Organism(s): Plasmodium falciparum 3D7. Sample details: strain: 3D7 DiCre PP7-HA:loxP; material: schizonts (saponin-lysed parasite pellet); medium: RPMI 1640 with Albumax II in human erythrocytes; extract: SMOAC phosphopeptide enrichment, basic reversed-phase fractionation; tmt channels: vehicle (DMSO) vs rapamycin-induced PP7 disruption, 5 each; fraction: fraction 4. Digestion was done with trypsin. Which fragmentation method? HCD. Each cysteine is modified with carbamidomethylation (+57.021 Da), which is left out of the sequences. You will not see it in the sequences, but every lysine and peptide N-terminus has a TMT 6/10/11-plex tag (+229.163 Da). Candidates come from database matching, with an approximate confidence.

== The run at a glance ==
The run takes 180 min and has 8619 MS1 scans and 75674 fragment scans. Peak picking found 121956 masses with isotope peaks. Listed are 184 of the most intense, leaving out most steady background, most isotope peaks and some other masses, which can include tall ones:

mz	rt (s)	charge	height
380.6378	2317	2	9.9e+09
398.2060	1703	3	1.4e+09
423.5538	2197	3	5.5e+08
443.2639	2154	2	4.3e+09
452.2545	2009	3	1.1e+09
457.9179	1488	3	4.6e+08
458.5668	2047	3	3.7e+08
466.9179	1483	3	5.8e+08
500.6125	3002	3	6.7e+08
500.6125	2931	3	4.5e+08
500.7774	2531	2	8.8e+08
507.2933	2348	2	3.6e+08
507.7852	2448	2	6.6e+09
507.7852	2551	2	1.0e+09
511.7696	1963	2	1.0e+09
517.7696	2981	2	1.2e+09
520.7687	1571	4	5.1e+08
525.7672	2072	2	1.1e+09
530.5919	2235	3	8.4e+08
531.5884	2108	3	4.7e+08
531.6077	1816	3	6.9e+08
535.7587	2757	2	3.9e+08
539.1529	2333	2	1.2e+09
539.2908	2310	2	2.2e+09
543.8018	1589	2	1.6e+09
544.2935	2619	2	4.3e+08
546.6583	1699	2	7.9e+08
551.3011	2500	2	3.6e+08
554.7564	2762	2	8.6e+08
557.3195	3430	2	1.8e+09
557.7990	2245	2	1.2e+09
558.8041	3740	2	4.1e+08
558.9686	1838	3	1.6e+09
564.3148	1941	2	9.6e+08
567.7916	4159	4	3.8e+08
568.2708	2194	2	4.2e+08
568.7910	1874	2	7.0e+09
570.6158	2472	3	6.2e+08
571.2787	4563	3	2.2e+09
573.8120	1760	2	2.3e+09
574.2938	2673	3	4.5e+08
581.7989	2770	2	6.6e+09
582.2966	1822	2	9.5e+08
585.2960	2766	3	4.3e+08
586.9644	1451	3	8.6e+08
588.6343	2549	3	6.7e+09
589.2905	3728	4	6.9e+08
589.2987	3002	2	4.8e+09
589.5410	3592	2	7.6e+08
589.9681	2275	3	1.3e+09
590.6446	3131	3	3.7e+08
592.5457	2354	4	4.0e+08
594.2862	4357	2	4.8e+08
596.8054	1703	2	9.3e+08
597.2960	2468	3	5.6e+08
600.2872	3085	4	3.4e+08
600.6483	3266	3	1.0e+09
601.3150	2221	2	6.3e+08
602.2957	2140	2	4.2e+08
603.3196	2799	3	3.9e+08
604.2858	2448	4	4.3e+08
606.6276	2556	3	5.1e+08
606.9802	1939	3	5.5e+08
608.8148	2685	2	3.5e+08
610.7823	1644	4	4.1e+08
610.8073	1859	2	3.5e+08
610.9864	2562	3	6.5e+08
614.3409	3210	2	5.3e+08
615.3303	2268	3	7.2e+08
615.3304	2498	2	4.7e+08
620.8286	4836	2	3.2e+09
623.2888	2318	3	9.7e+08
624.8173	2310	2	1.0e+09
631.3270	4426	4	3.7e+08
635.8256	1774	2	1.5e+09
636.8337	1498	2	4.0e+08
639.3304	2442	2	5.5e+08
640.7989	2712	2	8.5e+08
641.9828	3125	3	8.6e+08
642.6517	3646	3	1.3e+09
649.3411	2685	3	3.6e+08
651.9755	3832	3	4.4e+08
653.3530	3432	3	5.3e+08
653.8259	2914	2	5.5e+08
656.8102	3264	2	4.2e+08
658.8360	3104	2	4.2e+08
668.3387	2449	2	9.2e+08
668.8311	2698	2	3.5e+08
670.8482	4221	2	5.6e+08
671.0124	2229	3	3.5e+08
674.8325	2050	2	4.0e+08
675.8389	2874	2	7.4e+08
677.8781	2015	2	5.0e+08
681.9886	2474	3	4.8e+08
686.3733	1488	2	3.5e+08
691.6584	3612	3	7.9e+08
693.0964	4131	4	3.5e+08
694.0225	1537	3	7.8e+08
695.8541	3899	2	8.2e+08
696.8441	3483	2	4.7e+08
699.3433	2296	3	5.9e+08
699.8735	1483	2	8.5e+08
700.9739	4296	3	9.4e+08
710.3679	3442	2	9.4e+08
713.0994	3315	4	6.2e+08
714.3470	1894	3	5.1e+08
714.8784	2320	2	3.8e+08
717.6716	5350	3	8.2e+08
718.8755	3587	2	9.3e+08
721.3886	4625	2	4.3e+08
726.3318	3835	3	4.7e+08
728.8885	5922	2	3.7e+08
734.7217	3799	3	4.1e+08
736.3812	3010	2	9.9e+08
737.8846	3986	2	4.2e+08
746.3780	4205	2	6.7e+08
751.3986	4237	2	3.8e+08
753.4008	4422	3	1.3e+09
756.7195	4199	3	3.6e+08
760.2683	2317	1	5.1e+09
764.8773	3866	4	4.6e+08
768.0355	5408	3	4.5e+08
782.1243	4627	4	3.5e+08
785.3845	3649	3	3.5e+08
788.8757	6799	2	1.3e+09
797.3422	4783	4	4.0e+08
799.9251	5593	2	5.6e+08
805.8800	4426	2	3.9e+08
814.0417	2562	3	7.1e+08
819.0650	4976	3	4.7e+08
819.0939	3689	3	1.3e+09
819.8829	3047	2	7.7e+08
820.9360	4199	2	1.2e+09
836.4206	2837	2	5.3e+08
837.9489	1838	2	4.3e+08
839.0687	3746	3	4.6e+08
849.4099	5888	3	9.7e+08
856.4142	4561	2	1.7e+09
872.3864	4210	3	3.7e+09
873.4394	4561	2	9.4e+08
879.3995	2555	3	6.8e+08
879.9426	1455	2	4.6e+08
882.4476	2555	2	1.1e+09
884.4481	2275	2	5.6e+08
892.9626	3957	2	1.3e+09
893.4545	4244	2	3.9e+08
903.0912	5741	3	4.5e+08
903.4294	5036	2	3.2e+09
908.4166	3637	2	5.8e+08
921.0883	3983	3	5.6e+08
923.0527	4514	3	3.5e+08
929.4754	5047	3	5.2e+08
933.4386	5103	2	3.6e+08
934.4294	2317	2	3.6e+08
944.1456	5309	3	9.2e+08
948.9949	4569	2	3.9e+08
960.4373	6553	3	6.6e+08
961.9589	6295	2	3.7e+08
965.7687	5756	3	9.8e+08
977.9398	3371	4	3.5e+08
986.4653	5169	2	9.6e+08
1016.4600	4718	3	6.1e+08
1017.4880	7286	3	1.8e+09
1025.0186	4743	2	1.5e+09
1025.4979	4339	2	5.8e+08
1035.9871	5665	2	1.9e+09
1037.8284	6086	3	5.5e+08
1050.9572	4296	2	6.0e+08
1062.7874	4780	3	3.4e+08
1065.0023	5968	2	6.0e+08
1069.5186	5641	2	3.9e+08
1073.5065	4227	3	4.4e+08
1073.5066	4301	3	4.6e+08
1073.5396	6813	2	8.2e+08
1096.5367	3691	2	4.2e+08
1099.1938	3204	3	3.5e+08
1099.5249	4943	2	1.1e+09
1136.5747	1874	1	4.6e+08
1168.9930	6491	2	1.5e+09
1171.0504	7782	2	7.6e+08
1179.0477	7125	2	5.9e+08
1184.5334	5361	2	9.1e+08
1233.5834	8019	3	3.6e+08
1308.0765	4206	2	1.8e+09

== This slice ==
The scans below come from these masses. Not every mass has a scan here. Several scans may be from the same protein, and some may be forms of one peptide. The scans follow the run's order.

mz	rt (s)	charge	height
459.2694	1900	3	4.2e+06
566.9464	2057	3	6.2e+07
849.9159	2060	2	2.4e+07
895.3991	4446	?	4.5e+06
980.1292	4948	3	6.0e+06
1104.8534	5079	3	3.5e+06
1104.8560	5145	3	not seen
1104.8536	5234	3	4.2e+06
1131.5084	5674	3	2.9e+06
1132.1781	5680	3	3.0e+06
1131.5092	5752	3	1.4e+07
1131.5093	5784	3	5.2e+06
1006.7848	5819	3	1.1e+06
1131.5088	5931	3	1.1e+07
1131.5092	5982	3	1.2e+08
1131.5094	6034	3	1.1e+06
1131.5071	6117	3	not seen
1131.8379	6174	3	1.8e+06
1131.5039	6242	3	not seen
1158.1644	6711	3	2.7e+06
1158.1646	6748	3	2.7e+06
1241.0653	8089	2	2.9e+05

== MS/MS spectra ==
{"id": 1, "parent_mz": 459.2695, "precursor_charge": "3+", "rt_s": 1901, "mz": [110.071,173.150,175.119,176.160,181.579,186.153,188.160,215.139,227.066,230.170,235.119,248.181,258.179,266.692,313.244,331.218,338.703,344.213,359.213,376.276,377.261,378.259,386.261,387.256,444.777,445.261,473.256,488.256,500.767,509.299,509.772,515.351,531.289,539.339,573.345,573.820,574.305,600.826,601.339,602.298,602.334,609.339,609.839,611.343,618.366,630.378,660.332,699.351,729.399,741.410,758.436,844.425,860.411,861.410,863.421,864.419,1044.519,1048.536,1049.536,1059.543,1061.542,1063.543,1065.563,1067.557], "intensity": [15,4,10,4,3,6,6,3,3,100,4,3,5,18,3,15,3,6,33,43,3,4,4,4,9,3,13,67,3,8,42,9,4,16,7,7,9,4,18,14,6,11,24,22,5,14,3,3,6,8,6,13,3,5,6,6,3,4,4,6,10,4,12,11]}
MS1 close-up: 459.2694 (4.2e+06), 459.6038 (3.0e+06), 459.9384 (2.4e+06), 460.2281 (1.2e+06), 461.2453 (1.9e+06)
Rank 1: EELQDRK, 99%
Matched peaks: 376.276 = y1; 266.692 = y2^2+; 444.777 = y5^2+; 509.299 = y6^2+; 359.213 = b1; 488.256 = b2; 601.339 = b3; 729.399 = b4; 844.425 = b5; 500.767 = b6^2+; 515.351 = y2-NH3; 258.179 = y2-NH3^2+; 630.378 = y3-NH3; 758.436 = y4-NH3; 331.218 = a1; 573.345 = a3; 230.170 = tag ion

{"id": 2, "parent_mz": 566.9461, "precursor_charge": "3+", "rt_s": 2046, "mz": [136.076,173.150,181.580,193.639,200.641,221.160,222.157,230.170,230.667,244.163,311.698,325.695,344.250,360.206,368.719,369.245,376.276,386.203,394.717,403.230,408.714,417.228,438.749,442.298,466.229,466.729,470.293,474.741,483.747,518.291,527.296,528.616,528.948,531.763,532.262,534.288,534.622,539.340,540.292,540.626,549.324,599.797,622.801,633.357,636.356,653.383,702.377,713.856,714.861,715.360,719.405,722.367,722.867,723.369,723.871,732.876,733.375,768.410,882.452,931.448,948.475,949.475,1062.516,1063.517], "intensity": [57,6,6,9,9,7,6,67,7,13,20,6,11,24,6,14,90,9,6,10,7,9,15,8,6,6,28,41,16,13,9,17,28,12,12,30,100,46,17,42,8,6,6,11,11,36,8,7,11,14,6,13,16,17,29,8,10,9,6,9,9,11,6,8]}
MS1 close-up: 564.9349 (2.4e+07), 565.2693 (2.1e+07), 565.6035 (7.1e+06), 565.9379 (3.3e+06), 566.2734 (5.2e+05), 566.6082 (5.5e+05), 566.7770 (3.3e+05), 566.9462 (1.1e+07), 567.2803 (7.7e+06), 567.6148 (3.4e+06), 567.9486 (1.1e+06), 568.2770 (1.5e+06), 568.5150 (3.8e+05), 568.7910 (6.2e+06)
Rank 1: RTYS(ph)NDNYK, 99%
Matched peaks: 376.276 = y1; 539.340 = y2; 653.383 = y3; 768.410 = y4; 882.452 = y5; 193.639 = b1^2+; 244.163 = b2^2+; 325.695 = b3^2+; 636.356 = y3-NH3; 470.293 = b2-NH3; 633.357 = b3-NH3; 719.405 = b4-H3PO4; 360.206 = b4-H3PO4^2+; 417.228 = b5-H3PO4^2+; 948.475 = b6-H3PO4; 474.741 = b6-H3PO4^2+; 1062.516 = b7-H3PO4; 531.763 = b7-H3PO4^2+; 534.288 = p-H3PO4^3+; 136.076 = imm(Y); 230.170 = tag ion; 532.262 = b7-H3PO4^2+ 13C; 949.475 = b6-H3PO4 13C; 1063.517 = b7-H3PO4 13C

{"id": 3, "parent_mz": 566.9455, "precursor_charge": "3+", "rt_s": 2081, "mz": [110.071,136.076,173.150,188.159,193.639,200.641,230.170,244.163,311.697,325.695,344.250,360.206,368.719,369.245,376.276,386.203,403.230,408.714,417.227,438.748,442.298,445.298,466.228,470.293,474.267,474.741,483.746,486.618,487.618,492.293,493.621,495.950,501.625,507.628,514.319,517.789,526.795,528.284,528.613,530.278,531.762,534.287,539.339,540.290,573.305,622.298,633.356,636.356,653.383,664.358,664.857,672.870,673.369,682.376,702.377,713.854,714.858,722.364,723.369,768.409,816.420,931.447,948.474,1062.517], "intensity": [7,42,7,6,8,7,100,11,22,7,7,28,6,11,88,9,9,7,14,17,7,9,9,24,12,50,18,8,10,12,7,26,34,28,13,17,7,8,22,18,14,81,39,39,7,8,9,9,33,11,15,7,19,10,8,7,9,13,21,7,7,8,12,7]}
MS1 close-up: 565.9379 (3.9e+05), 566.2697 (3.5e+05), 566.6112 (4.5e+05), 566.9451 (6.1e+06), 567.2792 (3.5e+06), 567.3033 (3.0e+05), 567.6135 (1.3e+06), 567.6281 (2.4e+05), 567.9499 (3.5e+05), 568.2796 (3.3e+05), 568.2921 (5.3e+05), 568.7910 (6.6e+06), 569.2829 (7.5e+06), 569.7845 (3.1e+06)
Same precursor as scan 2. Recurring here: scan 2's b1^2+, b2^2+, b3^2+, y1, y2, y3 and y4.
Rank 1: RTYS(ph)NDNYK, 95%
Matched peaks: 376.276 = y1; 539.339 = y2; 653.383 = y3; 768.409 = y4; 193.639 = b1^2+; 244.163 = b2^2+; 325.695 = b3^2+; 636.356 = y3-NH3; 470.293 = b2-NH3; 633.356 = b3-NH3; 360.206 = b4-H3PO4^2+; 417.227 = b5-H3PO4^2+; 948.474 = b6-H3PO4; 474.741 = b6-H3PO4^2+; 1062.517 = b7-H3PO4; 531.762 = b7-H3PO4^2+; 534.287 = p-H3PO4^3+; 136.076 = imm(Y); 230.170 = tag ion

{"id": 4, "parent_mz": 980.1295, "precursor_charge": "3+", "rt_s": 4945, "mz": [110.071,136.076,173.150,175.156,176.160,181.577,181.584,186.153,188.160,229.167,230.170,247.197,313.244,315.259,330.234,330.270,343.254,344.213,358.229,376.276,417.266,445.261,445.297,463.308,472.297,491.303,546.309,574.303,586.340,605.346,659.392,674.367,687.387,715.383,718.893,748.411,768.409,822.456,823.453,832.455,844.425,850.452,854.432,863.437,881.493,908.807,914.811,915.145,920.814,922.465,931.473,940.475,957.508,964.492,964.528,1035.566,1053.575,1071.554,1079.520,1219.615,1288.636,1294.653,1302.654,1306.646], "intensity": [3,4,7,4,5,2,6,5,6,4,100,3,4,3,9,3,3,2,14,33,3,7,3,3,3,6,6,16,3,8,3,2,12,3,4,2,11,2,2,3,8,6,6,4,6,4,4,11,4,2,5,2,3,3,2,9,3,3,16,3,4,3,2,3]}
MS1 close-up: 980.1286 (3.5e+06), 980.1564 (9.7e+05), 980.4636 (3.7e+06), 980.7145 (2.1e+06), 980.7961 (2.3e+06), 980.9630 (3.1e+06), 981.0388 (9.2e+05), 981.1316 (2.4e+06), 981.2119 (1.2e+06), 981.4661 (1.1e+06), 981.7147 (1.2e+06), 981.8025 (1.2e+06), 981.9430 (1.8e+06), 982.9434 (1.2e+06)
Rank 1: QSELYNDKSS(ph)DAT(ph)IYNDK, 60% or QSELYNDKS(ph)SDAT(ph)IYNDK, 35%
Matched peaks under the best match: 376.276 = y1; 491.303 = y2; 605.346 = y3; 768.409 = y4; 881.493 = y5; 358.229 = b1; 445.261 = b2; 574.303 = b3; 687.387 = b4; 850.452 = b5; 964.492 = b6; 1079.520 = b7; 718.893 = b8^2+; 964.528 = y6-H3PO4; 1035.566 = y7-H3PO4; 854.432 = b11-H3PO4^2+; 330.234 = a1; 417.266 = a2; 546.309 = a3; 659.392 = a4; 822.456 = a5; 445.297 = int(KS); 674.367 = int(NDKS); 136.076 = imm(Y); 230.170 = tag ion; 823.453 = a5 13C

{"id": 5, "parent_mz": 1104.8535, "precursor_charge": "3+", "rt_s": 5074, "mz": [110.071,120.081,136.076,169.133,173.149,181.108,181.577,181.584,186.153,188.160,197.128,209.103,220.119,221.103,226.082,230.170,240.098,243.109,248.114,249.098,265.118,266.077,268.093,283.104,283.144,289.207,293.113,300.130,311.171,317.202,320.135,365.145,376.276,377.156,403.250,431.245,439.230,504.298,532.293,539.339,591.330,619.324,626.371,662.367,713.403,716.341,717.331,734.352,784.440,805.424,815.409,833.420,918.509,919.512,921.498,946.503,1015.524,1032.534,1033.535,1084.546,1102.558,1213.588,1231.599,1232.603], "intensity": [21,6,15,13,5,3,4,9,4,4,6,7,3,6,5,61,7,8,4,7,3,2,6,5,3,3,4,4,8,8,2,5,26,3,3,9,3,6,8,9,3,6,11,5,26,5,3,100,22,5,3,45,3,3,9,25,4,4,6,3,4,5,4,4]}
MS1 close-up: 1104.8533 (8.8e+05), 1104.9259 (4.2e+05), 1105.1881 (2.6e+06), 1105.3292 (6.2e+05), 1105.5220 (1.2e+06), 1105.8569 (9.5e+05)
Rank 1: SNTSDVLSSEPVNQGFY(ph)EQHASSYK, 55% or SNTSDVLSS(ph)EPVNQGFYEQHASSYK, 40%
Matched peaks under the best match: 376.276 = y1; 539.339 = y2; 626.371 = y3; 713.403 = y4; 784.440 = y5; 921.498 = y6; 317.202 = b1; 431.245 = b2; 532.293 = b3; 619.324 = b4; 734.352 = b5; 833.420 = b6; 946.503 = b7; 1033.535 = b8; 1032.534 = y7-NH3; 716.341 = b5-H2O; 717.331 = b5-NH3; 815.409 = b6-H2O; 1015.524 = b8-H2O; 1102.558 = b9-H2O; 1231.599 = b10-H2O; 289.207 = a1; 403.250 = a2; 504.298 = a3; 591.330 = a4; 805.424 = a6; 918.509 = a7; 169.133 = int(PV-CO); 181.108 = int(HA-CO); 197.128 = int(PV); 209.103 = int(HA); 243.109 = int(NQ); 300.130 = int(NQG); 311.171 = int(PVN); 439.230 = int(PVNQ); 110.071 = imm(H); 120.081 = imm(F); 136.076 = imm(Y); 230.170 = tag ion; 919.512 = a7 13C; 1232.603 = b10-H2O 13C

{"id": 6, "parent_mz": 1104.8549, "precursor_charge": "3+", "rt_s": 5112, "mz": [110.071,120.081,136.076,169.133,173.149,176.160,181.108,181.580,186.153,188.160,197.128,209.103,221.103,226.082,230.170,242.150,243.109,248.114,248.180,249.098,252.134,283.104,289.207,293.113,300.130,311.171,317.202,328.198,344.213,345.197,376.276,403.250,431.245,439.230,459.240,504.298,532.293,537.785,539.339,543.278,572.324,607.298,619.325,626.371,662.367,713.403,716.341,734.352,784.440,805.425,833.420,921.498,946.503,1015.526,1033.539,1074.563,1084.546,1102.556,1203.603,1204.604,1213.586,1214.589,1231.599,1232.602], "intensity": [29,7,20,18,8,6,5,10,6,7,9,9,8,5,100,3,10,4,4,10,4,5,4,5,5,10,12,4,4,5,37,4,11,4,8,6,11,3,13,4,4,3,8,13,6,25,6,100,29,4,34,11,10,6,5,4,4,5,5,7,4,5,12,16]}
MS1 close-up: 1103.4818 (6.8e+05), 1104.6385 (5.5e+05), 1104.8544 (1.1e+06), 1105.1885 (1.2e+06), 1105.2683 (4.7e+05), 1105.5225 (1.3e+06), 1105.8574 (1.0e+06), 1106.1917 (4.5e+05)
Rank 1: SNTSDVLSS(ph)EPVNQGFYEQHASSYK, 60% or SNTSDVLSSEPVNQGFY(ph)EQHASSYK, 25% or SNTSDVLS(ph)SEPVNQGFYEQHASSYK, 10%
Matched peaks under the best match: 376.276 = y1; 539.339 = y2; 626.371 = y3; 713.403 = y4; 784.440 = y5; 921.498 = y6; 317.202 = b1; 431.245 = b2; 532.293 = b3; 619.325 = b4; 734.352 = b5; 833.420 = b6; 946.503 = b7; 1033.539 = b8; 716.341 = b5-H2O; 1015.526 = b8-H2O; 1102.556 = b9-H3PO4; 1231.599 = b10-H3PO4; 289.207 = a1; 403.250 = a2; 504.298 = a3; 805.425 = a6; 169.133 = int(PV-CO); 181.108 = int(HA-CO); 197.128 = int(PV); 209.103 = int(HA); 243.109 = int(NQ); 293.113 = int(YE); 300.130 = int(NQG); 311.171 = int(PVN); 439.230 = int(PVNQ); 110.071 = imm(H); 120.081 = imm(F); 136.076 = imm(Y); 230.170 = tag ion; 1232.602 = b10-H3PO4 13C

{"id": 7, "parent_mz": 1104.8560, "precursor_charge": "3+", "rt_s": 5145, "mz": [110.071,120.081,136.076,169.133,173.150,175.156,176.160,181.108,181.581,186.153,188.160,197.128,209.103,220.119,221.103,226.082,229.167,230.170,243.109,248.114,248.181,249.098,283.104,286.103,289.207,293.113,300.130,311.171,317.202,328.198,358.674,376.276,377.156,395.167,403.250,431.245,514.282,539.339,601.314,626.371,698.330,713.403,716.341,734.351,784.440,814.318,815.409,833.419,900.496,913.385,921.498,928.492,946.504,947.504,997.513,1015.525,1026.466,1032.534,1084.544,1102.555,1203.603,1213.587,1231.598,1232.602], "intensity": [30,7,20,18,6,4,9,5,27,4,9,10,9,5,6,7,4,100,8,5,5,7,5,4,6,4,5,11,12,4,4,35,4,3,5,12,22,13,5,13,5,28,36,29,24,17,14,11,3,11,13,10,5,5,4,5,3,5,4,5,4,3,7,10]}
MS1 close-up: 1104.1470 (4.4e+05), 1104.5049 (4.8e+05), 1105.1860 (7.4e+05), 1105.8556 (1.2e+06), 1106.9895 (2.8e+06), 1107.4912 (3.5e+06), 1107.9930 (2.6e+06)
Rank 1: SNT(ph)SDVLSSEPVNQGFYEQHASSYK, 65% or SNTS(ph)DVLSSEPVNQGFYEQHASSYK, 30%
Matched peaks under the best match: 376.276 = y1; 539.339 = y2; 626.371 = y3; 713.403 = y4; 784.440 = y5; 921.498 = y6; 317.202 = b1; 431.245 = b2; 814.318 = b5; 913.385 = b6; 1026.466 = b7; 1032.534 = y7-NH3; 514.282 = b3-H3PO4; 601.314 = b4-H3PO4; 716.341 = b5-H3PO4; 815.409 = b6-H3PO4; 928.492 = b7-H3PO4; 1015.525 = b8-H3PO4; 1102.555 = b9-H3PO4; 1231.598 = b10-H3PO4; 289.207 = a1; 403.250 = a2; 169.133 = int(PV-CO); 181.108 = int(HA-CO); 197.128 = int(PV); 209.103 = int(HA); 243.109 = int(NQ); 293.113 = int(YE); 300.130 = int(NQG); 311.171 = int(PVN); 377.156 = int(EQH-H2O); 395.167 = int(EQH); 110.071 = imm(H); 120.081 = imm(F); 136.076 = imm(Y); 230.170 = tag ion; 1232.602 = b10-H3PO4 13C

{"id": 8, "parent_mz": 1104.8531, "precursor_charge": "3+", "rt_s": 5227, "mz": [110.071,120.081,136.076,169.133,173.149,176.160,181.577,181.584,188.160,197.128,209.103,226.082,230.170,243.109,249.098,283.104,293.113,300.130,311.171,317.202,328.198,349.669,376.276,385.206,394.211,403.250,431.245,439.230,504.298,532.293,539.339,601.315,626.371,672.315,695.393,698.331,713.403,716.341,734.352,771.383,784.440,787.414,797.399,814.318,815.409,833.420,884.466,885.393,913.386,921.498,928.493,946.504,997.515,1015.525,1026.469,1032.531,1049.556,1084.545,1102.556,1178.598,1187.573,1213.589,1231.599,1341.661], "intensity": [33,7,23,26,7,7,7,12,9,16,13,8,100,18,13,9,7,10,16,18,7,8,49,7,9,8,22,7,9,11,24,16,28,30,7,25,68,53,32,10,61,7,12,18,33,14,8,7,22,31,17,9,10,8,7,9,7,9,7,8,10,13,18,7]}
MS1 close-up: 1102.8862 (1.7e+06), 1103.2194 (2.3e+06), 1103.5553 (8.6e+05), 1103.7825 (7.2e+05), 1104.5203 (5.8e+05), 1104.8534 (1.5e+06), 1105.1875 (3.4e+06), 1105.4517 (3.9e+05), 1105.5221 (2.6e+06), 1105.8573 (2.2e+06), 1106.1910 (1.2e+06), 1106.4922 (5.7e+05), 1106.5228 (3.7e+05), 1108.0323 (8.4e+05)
Rank 1: SNTS(ph)DVLSSEPVNQGFYEQHASSYK, 95%
Matched peaks: 376.276 = y1; 539.339 = y2; 626.371 = y3; 713.403 = y4; 784.440 = y5; 921.498 = y6; 1049.556 = y7; 1178.598 = y8; 1341.661 = y9; 317.202 = b1; 431.245 = b2; 532.293 = b3; 814.318 = b5; 913.386 = b6; 1026.469 = b7; 695.393 = y4-H2O; 1032.531 = y7-NH3; 601.315 = b4-H3PO4; 716.341 = b5-H3PO4; 815.409 = b6-H3PO4; 928.493 = b7-H3PO4; 1015.525 = b8-H3PO4; 1102.556 = b9-H3PO4; 1231.599 = b10-H3PO4; 403.250 = a2; 504.298 = a3; 885.393 = a6; 169.133 = int(PV-CO); 197.128 = int(PV); 209.103 = int(HA); 243.109 = int(NQ); 293.113 = int(YE); 300.130 = int(NQG); 311.171 = int(PVN); 439.230 = int(PVNQ); 110.071 = imm(H); 120.081 = imm(F); 136.076 = imm(Y); 230.170 = tag ion

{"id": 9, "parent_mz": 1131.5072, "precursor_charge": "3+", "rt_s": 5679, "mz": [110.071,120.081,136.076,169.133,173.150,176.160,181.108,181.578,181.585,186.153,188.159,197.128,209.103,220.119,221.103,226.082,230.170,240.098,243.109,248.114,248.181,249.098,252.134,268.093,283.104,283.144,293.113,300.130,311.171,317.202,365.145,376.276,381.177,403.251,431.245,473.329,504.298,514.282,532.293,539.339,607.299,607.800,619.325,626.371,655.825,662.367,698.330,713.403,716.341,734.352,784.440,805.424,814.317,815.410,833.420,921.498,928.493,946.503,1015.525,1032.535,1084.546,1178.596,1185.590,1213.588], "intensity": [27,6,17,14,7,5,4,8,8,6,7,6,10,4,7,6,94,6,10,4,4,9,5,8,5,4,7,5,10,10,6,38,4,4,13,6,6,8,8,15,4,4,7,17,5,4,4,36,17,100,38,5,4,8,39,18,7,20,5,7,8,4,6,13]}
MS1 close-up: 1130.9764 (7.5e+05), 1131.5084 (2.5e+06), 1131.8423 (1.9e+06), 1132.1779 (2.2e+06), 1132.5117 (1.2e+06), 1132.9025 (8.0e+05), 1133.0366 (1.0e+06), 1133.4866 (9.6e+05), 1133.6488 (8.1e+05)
Compared with scan 8, the neutral mass is about 79.96 Da heavier. The peaks in common include scan 8's b3, y1, y2, y3, y4, y5, y6 and y8.
Rank 1: SNTSDVLS(ph)S(ph)EPVNQGFYEQHASSYK, 50% or SNTSDVLS(ph)SEPVNQGFY(ph)EQHASSYK, 25% or SNTSDVLSS(ph)EPVNQGFY(ph)EQHASSYK, 20%
Matched peaks under the best match: 376.276 = y1; 539.339 = y2; 626.371 = y3; 713.403 = y4; 784.440 = y5; 921.498 = y6; 1178.596 = y8; 317.202 = b1; 431.245 = b2; 532.293 = b3; 619.325 = b4; 734.352 = b5; 833.420 = b6; 946.503 = b7; 1032.535 = y7-NH3; 514.282 = b3-H2O; 716.341 = b5-H2O; 815.410 = b6-H2O; 928.493 = b7-H2O; 1015.525 = b8-H3PO4; 403.251 = a2; 504.298 = a3; 805.424 = a6; 169.133 = int(PV-CO); 181.108 = int(HA-CO); 197.128 = int(PV); 209.103 = int(HA); 243.109 = int(NQ); 293.113 = int(YE); 300.130 = int(NQG); 311.171 = int(PVN); 110.071 = imm(H); 120.081 = imm(F); 136.076 = imm(Y); 230.170 = tag ion

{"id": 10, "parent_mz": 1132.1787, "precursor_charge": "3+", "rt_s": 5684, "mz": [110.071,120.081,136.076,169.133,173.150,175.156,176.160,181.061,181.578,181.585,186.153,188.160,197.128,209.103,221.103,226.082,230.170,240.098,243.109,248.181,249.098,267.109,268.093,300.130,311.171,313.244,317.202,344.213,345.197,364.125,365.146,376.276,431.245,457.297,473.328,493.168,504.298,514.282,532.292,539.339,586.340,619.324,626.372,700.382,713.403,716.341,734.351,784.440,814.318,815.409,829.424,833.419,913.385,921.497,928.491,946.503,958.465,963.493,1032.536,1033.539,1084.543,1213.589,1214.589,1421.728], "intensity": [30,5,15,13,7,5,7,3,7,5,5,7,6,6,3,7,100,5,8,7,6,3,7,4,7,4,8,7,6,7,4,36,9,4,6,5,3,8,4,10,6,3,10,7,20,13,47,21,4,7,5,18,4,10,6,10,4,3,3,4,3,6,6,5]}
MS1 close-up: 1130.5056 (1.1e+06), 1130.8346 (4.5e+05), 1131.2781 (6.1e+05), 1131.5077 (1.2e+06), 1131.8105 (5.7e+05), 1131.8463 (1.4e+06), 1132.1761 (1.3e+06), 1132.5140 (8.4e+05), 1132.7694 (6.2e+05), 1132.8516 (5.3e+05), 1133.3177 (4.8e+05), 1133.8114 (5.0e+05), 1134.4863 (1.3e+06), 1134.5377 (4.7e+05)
Rank 1: SNTSDVLSS(ph)EPVNQGFY(ph)EQHASSYK at M+2, 80% or SNTSDVLS(ph)S(ph)EPVNQGFYEQHASSYK at M+2, 10% or SNTSDVLS(ph)SEPVNQGFY(ph)EQHASSYK at M+2, 10%
Matched peaks under the best match: 376.276 = y1; 539.339 = y2; 626.372 = y3; 713.403 = y4; 784.440 = y5; 921.497 = y6; 317.202 = b1; 431.245 = b2; 532.292 = b3; 619.324 = b4; 734.351 = b5; 833.419 = b6; 946.503 = b7; 1033.539 = b8; 1032.536 = y7-NH3; 514.282 = b3-H2O; 716.341 = b5-H2O; 815.409 = b6-H2O; 928.491 = b7-H2O; 504.298 = a3; 169.133 = int(PV-CO); 197.128 = int(PV); 209.103 = int(HA); 243.109 = int(NQ); 300.130 = int(NQG); 311.171 = int(PVN); 493.168 = int(S(ph)EPV); 110.071 = imm(H); 120.081 = imm(F); 136.076 = imm(Y); 230.170 = tag ion

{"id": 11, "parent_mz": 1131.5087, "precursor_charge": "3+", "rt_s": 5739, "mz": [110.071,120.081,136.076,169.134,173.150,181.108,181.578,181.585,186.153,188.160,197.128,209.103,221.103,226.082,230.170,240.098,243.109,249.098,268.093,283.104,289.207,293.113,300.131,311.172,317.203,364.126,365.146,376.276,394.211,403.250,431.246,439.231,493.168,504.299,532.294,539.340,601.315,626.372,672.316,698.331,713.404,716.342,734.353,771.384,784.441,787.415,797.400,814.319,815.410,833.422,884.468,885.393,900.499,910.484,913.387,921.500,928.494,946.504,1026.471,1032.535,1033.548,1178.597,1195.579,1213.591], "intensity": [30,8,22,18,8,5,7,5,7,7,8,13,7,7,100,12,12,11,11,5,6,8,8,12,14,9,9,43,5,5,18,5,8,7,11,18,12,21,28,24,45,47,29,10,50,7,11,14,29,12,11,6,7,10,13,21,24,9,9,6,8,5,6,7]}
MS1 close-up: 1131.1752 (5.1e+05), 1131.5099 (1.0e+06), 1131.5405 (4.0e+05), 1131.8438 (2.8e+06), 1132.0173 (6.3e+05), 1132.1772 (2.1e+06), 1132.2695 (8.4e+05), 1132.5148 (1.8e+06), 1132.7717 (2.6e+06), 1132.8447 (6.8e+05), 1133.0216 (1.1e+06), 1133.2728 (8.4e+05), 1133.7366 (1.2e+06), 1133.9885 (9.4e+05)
Rank 1: SNTS(ph)DVLSSEPVNQGFY(ph)EQHASSYK, 45% or SNTS(ph)DVLSS(ph)EPVNQGFYEQHASSYK, 35% or SNTS(ph)DVLS(ph)SEPVNQGFYEQHASSYK, 15%
Matched peaks under the best match: 376.276 = y1; 539.340 = y2; 626.372 = y3; 713.404 = y4; 784.441 = y5; 921.500 = y6; 1178.597 = y8; 317.203 = b1; 431.246 = b2; 532.294 = b3; 814.319 = b5; 913.387 = b6; 1026.471 = b7; 1032.535 = y7-NH3; 601.315 = b4-H3PO4; 716.342 = b5-H3PO4; 815.410 = b6-H3PO4; 928.494 = b7-H3PO4; 289.207 = a1; 403.250 = a2; 504.299 = a3; 885.393 = a6; 169.134 = int(PV-CO); 181.108 = int(HA-CO); 197.128 = int(PV); 209.103 = int(HA); 243.109 = int(NQ); 300.131 = int(NQG); 311.172 = int(PVN); 439.231 = int(PVNQ); 110.071 = imm(H); 120.081 = imm(F); 136.076 = imm(Y); 230.170 = tag ion

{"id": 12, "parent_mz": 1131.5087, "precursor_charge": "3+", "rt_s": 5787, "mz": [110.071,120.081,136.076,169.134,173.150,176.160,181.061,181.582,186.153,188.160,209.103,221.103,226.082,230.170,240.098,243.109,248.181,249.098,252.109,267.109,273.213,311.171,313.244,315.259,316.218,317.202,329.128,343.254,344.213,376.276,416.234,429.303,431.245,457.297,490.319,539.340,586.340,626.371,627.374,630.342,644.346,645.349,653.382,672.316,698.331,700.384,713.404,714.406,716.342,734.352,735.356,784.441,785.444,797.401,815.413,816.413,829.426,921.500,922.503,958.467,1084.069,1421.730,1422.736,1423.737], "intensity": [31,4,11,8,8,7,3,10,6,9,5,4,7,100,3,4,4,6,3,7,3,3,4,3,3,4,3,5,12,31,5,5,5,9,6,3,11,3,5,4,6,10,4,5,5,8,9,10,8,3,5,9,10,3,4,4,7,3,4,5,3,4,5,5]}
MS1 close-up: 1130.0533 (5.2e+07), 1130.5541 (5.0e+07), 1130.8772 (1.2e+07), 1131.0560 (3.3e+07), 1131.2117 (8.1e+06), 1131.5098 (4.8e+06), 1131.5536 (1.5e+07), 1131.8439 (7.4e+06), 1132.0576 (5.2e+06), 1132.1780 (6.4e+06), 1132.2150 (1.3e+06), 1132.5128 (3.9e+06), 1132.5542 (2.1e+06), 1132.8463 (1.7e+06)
Rank 1: SNTSDVLS(ph)S(ph)EPVNQGFYEQHASSYK, 20% or SNTSDVLS(ph)SEPVNQGFY(ph)EQHASSYK, 20% or SNTSDVLSS(ph)EPVNQGFY(ph)EQHASSYK, 10% or SNTS(ph)DVLSS(ph)EPVNQGFYEQHASSYK, 10%
Matched peaks under the best match: 376.276 = y1; 539.340 = y2; 626.371 = y3; 713.404 = y4; 784.441 = y5; 921.500 = y6; 317.202 = b1; 431.245 = b2; 734.352 = b5; 716.342 = b5-H2O; 815.413 = b6-H2O; 311.171 = int(PVN); 110.071 = imm(H); 120.081 = imm(F); 136.076 = imm(Y); 230.170 = tag ion

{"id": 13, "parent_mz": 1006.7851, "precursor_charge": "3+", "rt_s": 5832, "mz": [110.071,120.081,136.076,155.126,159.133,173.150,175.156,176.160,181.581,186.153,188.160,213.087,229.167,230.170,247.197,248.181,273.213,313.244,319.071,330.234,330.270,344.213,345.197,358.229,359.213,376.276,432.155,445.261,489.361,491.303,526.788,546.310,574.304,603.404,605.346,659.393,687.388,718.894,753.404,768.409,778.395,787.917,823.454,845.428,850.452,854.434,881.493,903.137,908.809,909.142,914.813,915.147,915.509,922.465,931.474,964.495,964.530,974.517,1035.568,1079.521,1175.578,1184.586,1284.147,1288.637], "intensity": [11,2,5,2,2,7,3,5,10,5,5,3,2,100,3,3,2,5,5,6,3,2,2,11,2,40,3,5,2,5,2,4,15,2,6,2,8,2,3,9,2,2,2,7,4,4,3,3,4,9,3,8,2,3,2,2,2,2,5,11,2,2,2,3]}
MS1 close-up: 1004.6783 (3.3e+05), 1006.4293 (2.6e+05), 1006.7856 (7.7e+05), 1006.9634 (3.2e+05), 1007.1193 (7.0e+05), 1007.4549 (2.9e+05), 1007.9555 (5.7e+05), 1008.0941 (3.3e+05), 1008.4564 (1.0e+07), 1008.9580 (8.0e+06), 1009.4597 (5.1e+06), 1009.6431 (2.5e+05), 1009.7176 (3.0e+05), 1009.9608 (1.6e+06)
Rank 1: QSELYNDKS(ph)S(ph)DAT(ph)IYNDK, 98%
Matched peaks: 376.276 = y1; 491.303 = y2; 605.346 = y3; 768.409 = y4; 881.493 = y5; 358.229 = b1; 445.261 = b2; 574.304 = b3; 687.388 = b4; 850.452 = b5; 964.495 = b6; 1079.521 = b7; 718.894 = b8^2+; 964.530 = y6-H3PO4; 1035.568 = y7-H3PO4; 753.404 = b9-H3PO4^2+; 330.234 = a1; 546.310 = a3; 659.393 = a4; 136.076 = imm(Y); 230.170 = tag ion

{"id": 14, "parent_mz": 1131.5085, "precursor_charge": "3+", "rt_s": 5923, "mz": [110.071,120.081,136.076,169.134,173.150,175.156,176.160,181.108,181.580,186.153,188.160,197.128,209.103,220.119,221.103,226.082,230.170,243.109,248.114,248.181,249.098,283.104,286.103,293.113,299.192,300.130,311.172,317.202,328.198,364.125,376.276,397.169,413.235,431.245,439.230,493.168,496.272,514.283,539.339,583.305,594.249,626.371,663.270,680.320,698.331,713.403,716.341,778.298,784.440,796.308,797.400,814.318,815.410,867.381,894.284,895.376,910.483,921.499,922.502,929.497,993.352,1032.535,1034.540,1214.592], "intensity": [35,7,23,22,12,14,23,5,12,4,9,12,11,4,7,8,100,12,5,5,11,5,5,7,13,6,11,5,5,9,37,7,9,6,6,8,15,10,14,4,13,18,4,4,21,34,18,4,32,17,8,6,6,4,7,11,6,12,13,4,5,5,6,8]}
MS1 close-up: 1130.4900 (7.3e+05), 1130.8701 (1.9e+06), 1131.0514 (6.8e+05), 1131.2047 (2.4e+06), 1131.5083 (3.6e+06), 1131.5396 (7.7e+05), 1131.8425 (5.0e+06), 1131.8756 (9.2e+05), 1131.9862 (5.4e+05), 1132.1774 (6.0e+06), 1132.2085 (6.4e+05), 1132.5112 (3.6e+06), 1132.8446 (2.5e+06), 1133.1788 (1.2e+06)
Rank 1: S(ph)NTSDVLS(ph)SEPVNQGFYEQHASSYK, 15% or S(ph)NTS(ph)DVLSSEPVNQGFYEQHASSYK, 10% or SNT(ph)SDVLS(ph)SEPVNQGFYEQHASSYK, 10% or SNT(ph)S(ph)DVLSSEPVNQGFYEQHASSYK, 10%
Matched peaks under the best match: 376.276 = y1; 539.339 = y2; 626.371 = y3; 713.403 = y4; 784.440 = y5; 921.499 = y6; 397.169 = b1; 814.318 = b5; 1032.535 = y7-NH3; 413.235 = b2-H3PO4; 514.283 = b3-H3PO4; 594.249 = b3-H2O; 716.341 = b5-H3PO4; 796.308 = b5-H2O; 815.410 = b6-H3PO4; 895.376 = b6-H2O; 300.130 = int(NQG); 311.172 = int(PVN); 439.230 = int(PVNQ); 110.071 = imm(H); 120.081 = imm(F); 136.076 = imm(Y); 230.170 = tag ion; 922.502 = y6 13C

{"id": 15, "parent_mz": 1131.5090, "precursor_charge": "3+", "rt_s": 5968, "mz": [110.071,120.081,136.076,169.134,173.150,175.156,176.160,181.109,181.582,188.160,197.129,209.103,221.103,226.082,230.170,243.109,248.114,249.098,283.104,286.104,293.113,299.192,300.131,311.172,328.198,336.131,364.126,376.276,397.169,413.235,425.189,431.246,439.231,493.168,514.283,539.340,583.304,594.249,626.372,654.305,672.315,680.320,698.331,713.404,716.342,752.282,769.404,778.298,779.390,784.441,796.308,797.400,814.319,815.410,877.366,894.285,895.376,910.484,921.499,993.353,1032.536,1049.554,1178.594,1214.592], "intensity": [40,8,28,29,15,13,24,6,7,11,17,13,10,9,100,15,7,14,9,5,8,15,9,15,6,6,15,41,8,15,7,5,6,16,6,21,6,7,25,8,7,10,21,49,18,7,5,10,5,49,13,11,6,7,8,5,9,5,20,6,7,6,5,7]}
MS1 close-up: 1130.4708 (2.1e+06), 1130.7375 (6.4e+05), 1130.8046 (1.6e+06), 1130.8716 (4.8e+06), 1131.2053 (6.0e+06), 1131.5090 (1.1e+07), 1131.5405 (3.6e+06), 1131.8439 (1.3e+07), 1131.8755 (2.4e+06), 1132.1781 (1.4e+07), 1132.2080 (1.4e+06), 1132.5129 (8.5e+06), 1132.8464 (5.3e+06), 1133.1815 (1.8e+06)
Rank 1: S(ph)NTSDVLS(ph)SEPVNQGFYEQHASSYK, 35% or S(ph)NTS(ph)DVLSSEPVNQGFYEQHASSYK, 30% or S(ph)NTSDVLSS(ph)EPVNQGFYEQHASSYK, 20% or S(ph)NTSDVLSSEPVNQGFY(ph)EQHASSYK, 10%
Matched peaks under the best match: 376.276 = y1; 539.340 = y2; 626.372 = y3; 713.404 = y4; 784.441 = y5; 921.499 = y6; 1049.554 = y7; 1178.594 = y8; 397.169 = b1; 814.319 = b5; 1032.536 = y7-NH3; 413.235 = b2-H3PO4; 514.283 = b3-H3PO4; 594.249 = b3-H2O; 716.342 = b5-H3PO4; 796.308 = b5-H2O; 815.410 = b6-H3PO4; 895.376 = b6-H2O; 169.134 = int(PV-CO); 181.109 = int(HA-CO); 197.129 = int(PV); 209.103 = int(HA); 243.109 = int(NQ); 293.113 = int(YE); 300.131 = int(NQG); 311.172 = int(PVN); 439.231 = int(PVNQ); 110.071 = imm(H); 120.081 = imm(F); 136.076 = imm(Y); 230.170 = tag ion

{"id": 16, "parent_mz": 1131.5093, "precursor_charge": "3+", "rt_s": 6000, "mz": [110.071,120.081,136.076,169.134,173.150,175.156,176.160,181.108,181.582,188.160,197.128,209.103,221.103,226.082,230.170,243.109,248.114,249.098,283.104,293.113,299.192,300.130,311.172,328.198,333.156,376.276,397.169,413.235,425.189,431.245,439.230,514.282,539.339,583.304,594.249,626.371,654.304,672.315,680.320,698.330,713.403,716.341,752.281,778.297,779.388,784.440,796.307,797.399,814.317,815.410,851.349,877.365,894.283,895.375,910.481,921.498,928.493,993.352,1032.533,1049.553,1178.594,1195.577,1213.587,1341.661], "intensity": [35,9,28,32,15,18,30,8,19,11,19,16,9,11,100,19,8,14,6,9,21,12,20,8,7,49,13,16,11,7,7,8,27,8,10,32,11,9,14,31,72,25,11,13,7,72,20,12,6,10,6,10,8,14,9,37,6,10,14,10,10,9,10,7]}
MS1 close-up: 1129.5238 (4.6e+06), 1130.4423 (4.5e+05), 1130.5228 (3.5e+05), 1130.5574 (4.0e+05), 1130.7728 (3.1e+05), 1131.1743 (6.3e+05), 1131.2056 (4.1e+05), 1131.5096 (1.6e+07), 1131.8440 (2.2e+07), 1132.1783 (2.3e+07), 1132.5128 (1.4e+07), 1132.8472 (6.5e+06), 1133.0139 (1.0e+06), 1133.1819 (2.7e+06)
Rank 1: S(ph)NTSDVLS(ph)SEPVNQGFYEQHASSYK, 50% or S(ph)NTSDVLSS(ph)EPVNQGFYEQHASSYK, 35% or S(ph)NTS(ph)DVLSSEPVNQGFYEQHASSYK, 5%
Matched peaks under the best match: 376.276 = y1; 539.339 = y2; 626.371 = y3; 713.403 = y4; 784.440 = y5; 921.498 = y6; 1049.553 = y7; 1178.594 = y8; 1341.661 = y9; 397.169 = b1; 814.317 = b5; 1032.533 = y7-NH3; 413.235 = b2-H3PO4; 514.282 = b3-H3PO4; 594.249 = b3-H2O; 716.341 = b5-H3PO4; 796.307 = b5-H2O; 815.410 = b6-H3PO4; 895.375 = b6-H2O; 928.493 = b7-H3PO4; 169.134 = int(PV-CO); 181.108 = int(HA-CO); 197.128 = int(PV); 209.103 = int(HA); 243.109 = int(NQ); 293.113 = int(YE); 300.130 = int(NQG); 311.172 = int(PVN); 333.156 = int(QGF); 439.230 = int(PVNQ); 110.071 = imm(H); 120.081 = imm(F); 136.076 = imm(Y); 230.170 = tag ion

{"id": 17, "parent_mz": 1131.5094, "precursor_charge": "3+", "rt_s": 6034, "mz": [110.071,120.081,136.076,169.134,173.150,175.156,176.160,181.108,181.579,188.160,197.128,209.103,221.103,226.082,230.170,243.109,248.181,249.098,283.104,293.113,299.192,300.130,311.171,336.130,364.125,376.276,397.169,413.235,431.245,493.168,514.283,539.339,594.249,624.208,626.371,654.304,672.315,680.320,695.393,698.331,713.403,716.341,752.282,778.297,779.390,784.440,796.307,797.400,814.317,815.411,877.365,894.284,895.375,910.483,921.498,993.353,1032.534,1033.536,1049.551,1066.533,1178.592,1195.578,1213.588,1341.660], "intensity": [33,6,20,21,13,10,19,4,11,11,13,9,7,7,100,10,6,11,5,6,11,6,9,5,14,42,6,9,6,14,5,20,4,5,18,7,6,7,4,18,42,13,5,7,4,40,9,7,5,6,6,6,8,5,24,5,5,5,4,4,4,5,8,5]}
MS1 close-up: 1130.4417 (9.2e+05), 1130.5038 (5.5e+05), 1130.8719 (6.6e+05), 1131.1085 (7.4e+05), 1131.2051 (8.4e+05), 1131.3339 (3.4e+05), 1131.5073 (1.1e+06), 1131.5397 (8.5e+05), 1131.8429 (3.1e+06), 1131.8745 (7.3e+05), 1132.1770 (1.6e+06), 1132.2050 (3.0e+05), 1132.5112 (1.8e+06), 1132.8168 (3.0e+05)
Rank 1: S(ph)NTSDVLS(ph)SEPVNQGFYEQHASSYK, 35% or S(ph)NTSDVLSS(ph)EPVNQGFYEQHASSYK, 20% or S(ph)NTS(ph)DVLSSEPVNQGFYEQHASSYK, 20% or SNT(ph)SDVLS(ph)SEPVNQGFYEQHASSYK, 5%
Matched peaks under the best match: 376.276 = y1; 539.339 = y2; 626.371 = y3; 713.403 = y4; 784.440 = y5; 921.498 = y6; 1049.551 = y7; 1178.592 = y8; 1341.660 = y9; 397.169 = b1; 814.317 = b5; 695.393 = y4-H2O; 1032.534 = y7-NH3; 413.235 = b2-H3PO4; 514.283 = b3-H3PO4; 594.249 = b3-H2O; 716.341 = b5-H3PO4; 796.307 = b5-H2O; 815.411 = b6-H3PO4; 895.375 = b6-H2O; 169.134 = int(PV-CO); 181.108 = int(HA-CO); 197.128 = int(PV); 209.103 = int(HA); 243.109 = int(NQ); 293.113 = int(YE); 300.130 = int(NQG); 311.171 = int(PVN); 110.071 = imm(H); 120.081 = imm(F); 136.076 = imm(Y); 230.170 = tag ion; 1033.536 = y7-NH3 13C

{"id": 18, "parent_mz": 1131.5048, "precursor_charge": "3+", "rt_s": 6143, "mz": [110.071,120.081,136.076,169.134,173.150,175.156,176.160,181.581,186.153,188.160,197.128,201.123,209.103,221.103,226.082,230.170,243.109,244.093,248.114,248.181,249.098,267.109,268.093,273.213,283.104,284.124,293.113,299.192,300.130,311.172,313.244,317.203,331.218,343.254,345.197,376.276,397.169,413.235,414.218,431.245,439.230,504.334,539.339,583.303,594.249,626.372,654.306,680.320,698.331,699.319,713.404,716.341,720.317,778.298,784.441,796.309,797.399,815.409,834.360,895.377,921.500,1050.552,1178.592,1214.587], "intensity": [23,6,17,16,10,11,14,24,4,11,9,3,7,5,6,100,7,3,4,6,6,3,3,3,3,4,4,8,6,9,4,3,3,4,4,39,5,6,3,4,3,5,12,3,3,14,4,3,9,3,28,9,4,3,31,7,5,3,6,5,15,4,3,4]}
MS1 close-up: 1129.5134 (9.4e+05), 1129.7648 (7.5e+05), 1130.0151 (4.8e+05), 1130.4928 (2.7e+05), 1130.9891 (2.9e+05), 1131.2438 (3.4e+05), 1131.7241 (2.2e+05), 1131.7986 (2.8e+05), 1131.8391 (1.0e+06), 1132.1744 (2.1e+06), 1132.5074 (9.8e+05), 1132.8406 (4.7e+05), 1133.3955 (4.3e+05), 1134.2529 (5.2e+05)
Rank 1: SNT(ph)SDVLS(ph)SEPVNQGFYEQHASSYK, 15% or SNT(ph)SDVLSS(ph)EPVNQGFYEQHASSYK, 15% or S(ph)NTSDVLS(ph)SEPVNQGFYEQHASSYK, 10% or S(ph)NTSDVLSS(ph)EPVNQGFYEQHASSYK, 10%
Matched peaks under the best match: 376.276 = y1; 539.339 = y2; 626.372 = y3; 713.404 = y4; 784.441 = y5; 921.500 = y6; 1178.592 = y8; 317.203 = b1; 431.245 = b2; 413.235 = b2-H2O; 414.218 = b2-NH3; 594.249 = b3-H2O; 716.341 = b5-H3PO4; 796.309 = b5-H2O; 815.409 = b6-H3PO4; 895.377 = b6-H2O; 300.130 = int(NQG); 311.172 = int(PVN); 439.230 = int(PVNQ); 110.071 = imm(H); 120.081 = imm(F); 136.076 = imm(Y); 230.170 = tag ion

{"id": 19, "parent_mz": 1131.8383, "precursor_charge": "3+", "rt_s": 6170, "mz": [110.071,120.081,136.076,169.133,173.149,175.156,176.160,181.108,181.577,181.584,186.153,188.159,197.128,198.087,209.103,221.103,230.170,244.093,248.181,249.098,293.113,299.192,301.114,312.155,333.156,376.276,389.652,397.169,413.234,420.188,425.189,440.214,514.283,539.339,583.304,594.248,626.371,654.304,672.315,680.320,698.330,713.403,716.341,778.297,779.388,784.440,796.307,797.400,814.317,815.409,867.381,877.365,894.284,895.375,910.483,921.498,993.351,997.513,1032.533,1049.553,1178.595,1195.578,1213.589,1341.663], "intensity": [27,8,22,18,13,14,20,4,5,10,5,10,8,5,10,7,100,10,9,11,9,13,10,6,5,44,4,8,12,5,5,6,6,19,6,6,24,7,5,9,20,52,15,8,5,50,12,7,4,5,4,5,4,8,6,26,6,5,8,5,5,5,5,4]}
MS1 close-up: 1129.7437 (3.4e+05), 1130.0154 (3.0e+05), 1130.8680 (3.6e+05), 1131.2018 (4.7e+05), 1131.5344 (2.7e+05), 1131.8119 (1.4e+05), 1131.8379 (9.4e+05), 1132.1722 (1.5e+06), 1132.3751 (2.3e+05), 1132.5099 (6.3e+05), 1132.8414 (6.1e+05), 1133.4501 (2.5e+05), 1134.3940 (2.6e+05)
Rank 1: S(ph)NTSDVLS(ph)SEPVNQGFYEQHASSYK at M+1, 40% or S(ph)NTS(ph)DVLSSEPVNQGFYEQHASSYK at M+1, 30% or S(ph)NTSDVLSS(ph)EPVNQGFYEQHASSYK at M+1, 25%
Matched peaks under the best match: 376.276 = y1; 539.339 = y2; 626.371 = y3; 713.403 = y4; 784.440 = y5; 921.498 = y6; 1049.553 = y7; 1178.595 = y8; 1341.663 = y9; 397.169 = b1; 814.317 = b5; 1032.533 = y7-NH3; 413.234 = b2-H3PO4; 514.283 = b3-H3PO4; 594.248 = b3-H2O; 716.341 = b5-H3PO4; 796.307 = b5-H2O; 815.409 = b6-H3PO4; 895.375 = b6-H2O; 169.133 = int(PV-CO); 181.108 = int(HA-CO); 197.128 = int(PV); 209.103 = int(HA); 293.113 = int(YE); 333.156 = int(QGF); 440.214 = int(EPVN); 110.071 = imm(H); 120.081 = imm(F); 136.076 = imm(Y); 230.170 = tag ion

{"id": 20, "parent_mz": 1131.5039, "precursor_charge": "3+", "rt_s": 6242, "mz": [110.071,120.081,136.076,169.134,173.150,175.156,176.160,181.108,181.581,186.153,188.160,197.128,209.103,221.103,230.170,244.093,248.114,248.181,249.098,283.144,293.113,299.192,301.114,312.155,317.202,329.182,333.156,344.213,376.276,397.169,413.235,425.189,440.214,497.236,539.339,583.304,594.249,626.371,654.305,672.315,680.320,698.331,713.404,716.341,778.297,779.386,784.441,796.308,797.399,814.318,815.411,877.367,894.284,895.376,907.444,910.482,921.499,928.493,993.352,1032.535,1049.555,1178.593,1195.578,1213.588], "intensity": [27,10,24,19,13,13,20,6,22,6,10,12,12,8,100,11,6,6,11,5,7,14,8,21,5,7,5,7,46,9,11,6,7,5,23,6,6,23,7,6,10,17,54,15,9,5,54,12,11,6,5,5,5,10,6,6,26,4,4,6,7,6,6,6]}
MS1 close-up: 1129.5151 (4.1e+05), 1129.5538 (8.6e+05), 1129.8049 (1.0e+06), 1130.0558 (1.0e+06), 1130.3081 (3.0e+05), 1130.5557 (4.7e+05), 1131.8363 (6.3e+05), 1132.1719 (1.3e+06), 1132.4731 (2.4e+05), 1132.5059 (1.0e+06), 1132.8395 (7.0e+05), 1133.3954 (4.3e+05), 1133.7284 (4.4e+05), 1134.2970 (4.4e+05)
Rank 1: S(ph)NTSDVLS(ph)SEPVNQGFYEQHASSYK, 45% or S(ph)NTSDVLSS(ph)EPVNQGFYEQHASSYK, 30% or S(ph)NTSDVLSSEPVNQGFY(ph)EQHASSYK, 15%
Matched peaks under the best match: 376.276 = y1; 539.339 = y2; 626.371 = y3; 713.404 = y4; 784.441 = y5; 921.499 = y6; 1049.555 = y7; 1178.593 = y8; 397.169 = b1; 814.318 = b5; 1032.535 = y7-NH3; 413.235 = b2-H3PO4; 594.249 = b3-H2O; 716.341 = b5-H3PO4; 796.308 = b5-H2O; 815.411 = b6-H3PO4; 895.376 = b6-H2O; 928.493 = b7-H3PO4; 169.134 = int(PV-CO); 181.108 = int(HA-CO); 197.128 = int(PV); 209.103 = int(HA); 293.113 = int(YE); 333.156 = int(QGF); 440.214 = int(EPVN); 110.071 = imm(H); 120.081 = imm(F); 136.076 = imm(Y); 230.170 = tag ion

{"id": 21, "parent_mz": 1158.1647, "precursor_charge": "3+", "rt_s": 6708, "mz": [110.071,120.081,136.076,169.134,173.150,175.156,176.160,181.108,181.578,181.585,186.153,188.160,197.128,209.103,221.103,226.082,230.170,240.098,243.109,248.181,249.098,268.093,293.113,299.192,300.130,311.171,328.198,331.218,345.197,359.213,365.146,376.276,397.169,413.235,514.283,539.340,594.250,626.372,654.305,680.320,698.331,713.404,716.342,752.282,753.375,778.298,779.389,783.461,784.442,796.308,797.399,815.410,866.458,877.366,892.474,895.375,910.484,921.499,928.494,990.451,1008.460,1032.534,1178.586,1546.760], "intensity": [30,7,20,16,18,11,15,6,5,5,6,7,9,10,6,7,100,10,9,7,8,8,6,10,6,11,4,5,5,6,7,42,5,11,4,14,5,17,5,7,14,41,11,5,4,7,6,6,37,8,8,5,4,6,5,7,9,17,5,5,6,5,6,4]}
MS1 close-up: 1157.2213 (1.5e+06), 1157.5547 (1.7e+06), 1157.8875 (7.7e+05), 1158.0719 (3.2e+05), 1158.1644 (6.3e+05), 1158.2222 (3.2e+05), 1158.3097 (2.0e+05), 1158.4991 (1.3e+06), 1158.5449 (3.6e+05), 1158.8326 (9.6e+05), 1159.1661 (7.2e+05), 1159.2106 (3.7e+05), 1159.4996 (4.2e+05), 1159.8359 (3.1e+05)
Rank 1: S(ph)NTSDVLS(ph)S(ph)EPVNQGFYEQHASSYK, 45% or S(ph)NTSDVLS(ph)SEPVNQGFY(ph)EQHASSYK, 25% or S(ph)NTSDVLSS(ph)EPVNQGFY(ph)EQHASSYK, 20%
Matched peaks under the best match: 376.276 = y1; 539.340 = y2; 626.372 = y3; 713.404 = y4; 784.442 = y5; 921.499 = y6; 397.169 = b1; 1032.534 = y7-NH3; 413.235 = b2-H3PO4; 514.283 = b3-H3PO4; 594.250 = b3-H2O; 716.342 = b5-H3PO4; 796.308 = b5-H2O; 815.410 = b6-H3PO4; 895.375 = b6-H2O; 928.494 = b7-H3PO4; 1008.460 = b7-H2O; 169.134 = int(PV-CO); 181.108 = int(HA-CO); 197.128 = int(PV); 209.103 = int(HA); 243.109 = int(NQ); 293.113 = int(YE); 300.130 = int(NQG); 311.171 = int(PVN); 110.071 = imm(H); 120.081 = imm(F); 136.076 = imm(Y); 230.170 = tag ion

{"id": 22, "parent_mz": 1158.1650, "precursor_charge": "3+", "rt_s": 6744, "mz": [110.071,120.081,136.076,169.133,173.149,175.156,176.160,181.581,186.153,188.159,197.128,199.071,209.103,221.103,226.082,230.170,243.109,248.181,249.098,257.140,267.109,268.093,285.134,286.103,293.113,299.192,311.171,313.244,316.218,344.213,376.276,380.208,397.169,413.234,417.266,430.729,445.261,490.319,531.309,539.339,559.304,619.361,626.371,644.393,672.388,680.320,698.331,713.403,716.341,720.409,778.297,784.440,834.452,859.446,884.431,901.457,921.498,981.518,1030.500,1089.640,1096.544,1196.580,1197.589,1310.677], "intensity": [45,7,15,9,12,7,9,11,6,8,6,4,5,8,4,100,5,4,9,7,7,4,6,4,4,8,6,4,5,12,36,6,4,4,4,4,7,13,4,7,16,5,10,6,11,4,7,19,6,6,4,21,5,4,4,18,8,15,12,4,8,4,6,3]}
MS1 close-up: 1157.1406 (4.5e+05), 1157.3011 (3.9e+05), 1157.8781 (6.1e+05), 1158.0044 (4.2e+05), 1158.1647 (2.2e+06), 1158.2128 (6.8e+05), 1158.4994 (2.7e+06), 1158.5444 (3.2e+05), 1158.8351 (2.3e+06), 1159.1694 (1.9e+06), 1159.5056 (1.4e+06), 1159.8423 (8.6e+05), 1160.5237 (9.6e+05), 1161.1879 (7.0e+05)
Rank 1: S(ph)NTSDVLS(ph)SEPVNQGFY(ph)EQHASSYK, 30% or S(ph)NTSDVLSS(ph)EPVNQGFY(ph)EQHASSYK, 25% or S(ph)NTSDVLS(ph)S(ph)EPVNQGFYEQHASSYK, 20%
Matched peaks under the best match: 376.276 = y1; 539.339 = y2; 626.371 = y3; 713.403 = y4; 784.440 = y5; 921.498 = y6; 397.169 = b1; 413.234 = b2-H3PO4; 716.341 = b5-H3PO4; 311.171 = int(PVN); 110.071 = imm(H); 120.081 = imm(F); 136.076 = imm(Y); 230.170 = tag ion

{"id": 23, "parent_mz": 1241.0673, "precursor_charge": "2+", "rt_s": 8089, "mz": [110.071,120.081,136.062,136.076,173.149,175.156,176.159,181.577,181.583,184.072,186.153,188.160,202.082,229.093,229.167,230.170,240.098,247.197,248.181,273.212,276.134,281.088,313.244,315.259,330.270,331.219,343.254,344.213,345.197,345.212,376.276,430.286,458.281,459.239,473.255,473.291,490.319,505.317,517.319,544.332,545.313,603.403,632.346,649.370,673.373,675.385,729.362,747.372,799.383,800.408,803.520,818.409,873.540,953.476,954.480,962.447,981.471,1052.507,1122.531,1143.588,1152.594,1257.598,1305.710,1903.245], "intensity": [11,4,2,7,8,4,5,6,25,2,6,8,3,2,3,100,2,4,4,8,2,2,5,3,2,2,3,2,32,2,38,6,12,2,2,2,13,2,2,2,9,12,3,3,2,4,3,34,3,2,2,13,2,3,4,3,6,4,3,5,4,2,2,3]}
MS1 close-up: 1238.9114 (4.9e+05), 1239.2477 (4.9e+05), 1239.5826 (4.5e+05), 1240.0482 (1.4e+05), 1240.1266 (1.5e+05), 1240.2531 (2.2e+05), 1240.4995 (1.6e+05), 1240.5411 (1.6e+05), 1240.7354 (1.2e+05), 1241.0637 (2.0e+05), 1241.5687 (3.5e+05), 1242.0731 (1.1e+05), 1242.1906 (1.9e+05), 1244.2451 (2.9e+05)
Rank 1: DLSSDAYAS(ph)YES(ph)SILNK, 45% or DLSSDAYASY(ph)ES(ph)SILNK, 35% or DLSSDAYAS(ph)Y(ph)ESSILNK, 15%
Matched peaks under the best match: 376.276 = y1; 490.319 = y2; 603.403 = y3; 803.520 = y5; 345.197 = b1; 458.281 = b2; 545.313 = b3; 632.346 = b4; 747.372 = b5; 818.409 = b6; 981.471 = b7; 1052.507 = b8; 473.291 = y2-NH3; 729.362 = b5-H2O; 430.286 = a2; 517.319 = a3; 953.476 = a7; 136.076 = imm(Y); 230.170 = tag ion; 954.480 = a7 13C

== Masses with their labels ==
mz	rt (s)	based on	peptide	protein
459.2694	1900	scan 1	EELQDRK	Probable ATP-dependent 6-phosphofructokinase (Q8I2Z8)
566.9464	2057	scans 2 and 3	RTYS(ph)NDNYK	Uncharacterized protein (A0A143ZVJ7)
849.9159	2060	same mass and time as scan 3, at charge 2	RTYS(ph)NDNYK	Uncharacterized protein (A0A143ZVJ7)
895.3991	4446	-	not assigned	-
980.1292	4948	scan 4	QSELYNDKSS(ph)DAT(ph)IYNDK (site uncertain)	Uncharacterized protein (A0A143ZVJ7)
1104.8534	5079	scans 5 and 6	SNTSDVLSS(ph)EPVNQGFYEQHASSYK (site uncertain)	Probable ATP-dependent 6-phosphofructokinase (Q8I2Z8)
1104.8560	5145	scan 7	SNT(ph)SDVLSSEPVNQGFYEQHASSYK (site uncertain)	Probable ATP-dependent 6-phosphofructokinase (Q8I2Z8)
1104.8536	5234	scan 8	SNTS(ph)DVLSSEPVNQGFYEQHASSYK	Probable ATP-dependent 6-phosphofructokinase (Q8I2Z8)
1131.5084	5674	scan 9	SNTSDVLS(ph)S(ph)EPVNQGFYEQHASSYK (site uncertain)	Probable ATP-dependent 6-phosphofructokinase (Q8I2Z8)
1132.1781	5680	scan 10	SNTSDVLSS(ph)EPVNQGFY(ph)EQHASSYK at M+2 (site uncertain)	Probable ATP-dependent 6-phosphofructokinase (Q8I2Z8)
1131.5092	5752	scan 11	SNTS(ph)DVLSSEPVNQGFY(ph)EQHASSYK (site uncertain)	Probable ATP-dependent 6-phosphofructokinase (Q8I2Z8)
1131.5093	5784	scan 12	SNTSDVLS(ph)S(ph)EPVNQGFYEQHASSYK (only a guess)	Probable ATP-dependent 6-phosphofructokinase (Q8I2Z8), if the peptide is right
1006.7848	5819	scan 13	QSELYNDKS(ph)S(ph)DAT(ph)IYNDK	Uncharacterized protein (A0A143ZVJ7)
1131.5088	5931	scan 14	S(ph)NTSDVLS(ph)SEPVNQGFYEQHASSYK (only a guess)	Probable ATP-dependent 6-phosphofructokinase (Q8I2Z8), if the peptide is right
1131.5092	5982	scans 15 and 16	S(ph)NTSDVLS(ph)SEPVNQGFYEQHASSYK (site uncertain)	Probable ATP-dependent 6-phosphofructokinase (Q8I2Z8)
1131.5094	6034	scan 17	S(ph)NTSDVLS(ph)SEPVNQGFYEQHASSYK (site uncertain)	Probable ATP-dependent 6-phosphofructokinase (Q8I2Z8)
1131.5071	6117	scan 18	SNT(ph)SDVLS(ph)SEPVNQGFYEQHASSYK (only a guess)	Probable ATP-dependent 6-phosphofructokinase (Q8I2Z8), if the peptide is right
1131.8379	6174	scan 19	S(ph)NTSDVLS(ph)SEPVNQGFYEQHASSYK at M+1 (site uncertain)	Probable ATP-dependent 6-phosphofructokinase (Q8I2Z8)
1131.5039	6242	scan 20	S(ph)NTSDVLS(ph)SEPVNQGFYEQHASSYK (site uncertain)	Probable ATP-dependent 6-phosphofructokinase (Q8I2Z8)
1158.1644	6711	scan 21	S(ph)NTSDVLS(ph)S(ph)EPVNQGFYEQHASSYK (site uncertain)	Probable ATP-dependent 6-phosphofructokinase (Q8I2Z8)
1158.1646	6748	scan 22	S(ph)NTSDVLS(ph)SEPVNQGFY(ph)EQHASSYK (only a guess)	Probable ATP-dependent 6-phosphofructokinase (Q8I2Z8), if the peptide is right
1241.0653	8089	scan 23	DLSSDAYAS(ph)YES(ph)SILNK (site uncertain)	Uncharacterized protein (A0A143ZVJ7)

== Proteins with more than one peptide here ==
- Scans 1, 5, 6, 7, 8, 9, 10, 11, 15, 16, 17, 19, 20 and 21: 2 peptides of Probable ATP-dependent 6-phosphofructokinase (PF3D7_0915400, Q8I2Z8). These scans cover residues 749-773 and 1187-1193 of its 1418 residues. Scans 12, 14, 18 and 22 may belong here too.
- Scans 2, 3, 4, 13 and 23: 3 peptides of Uncharacterized protein (PF3D7_0717600, A0A143ZVJ7). These scans cover residues 61-69, 146-163 and 508-524 of its 1053 residues.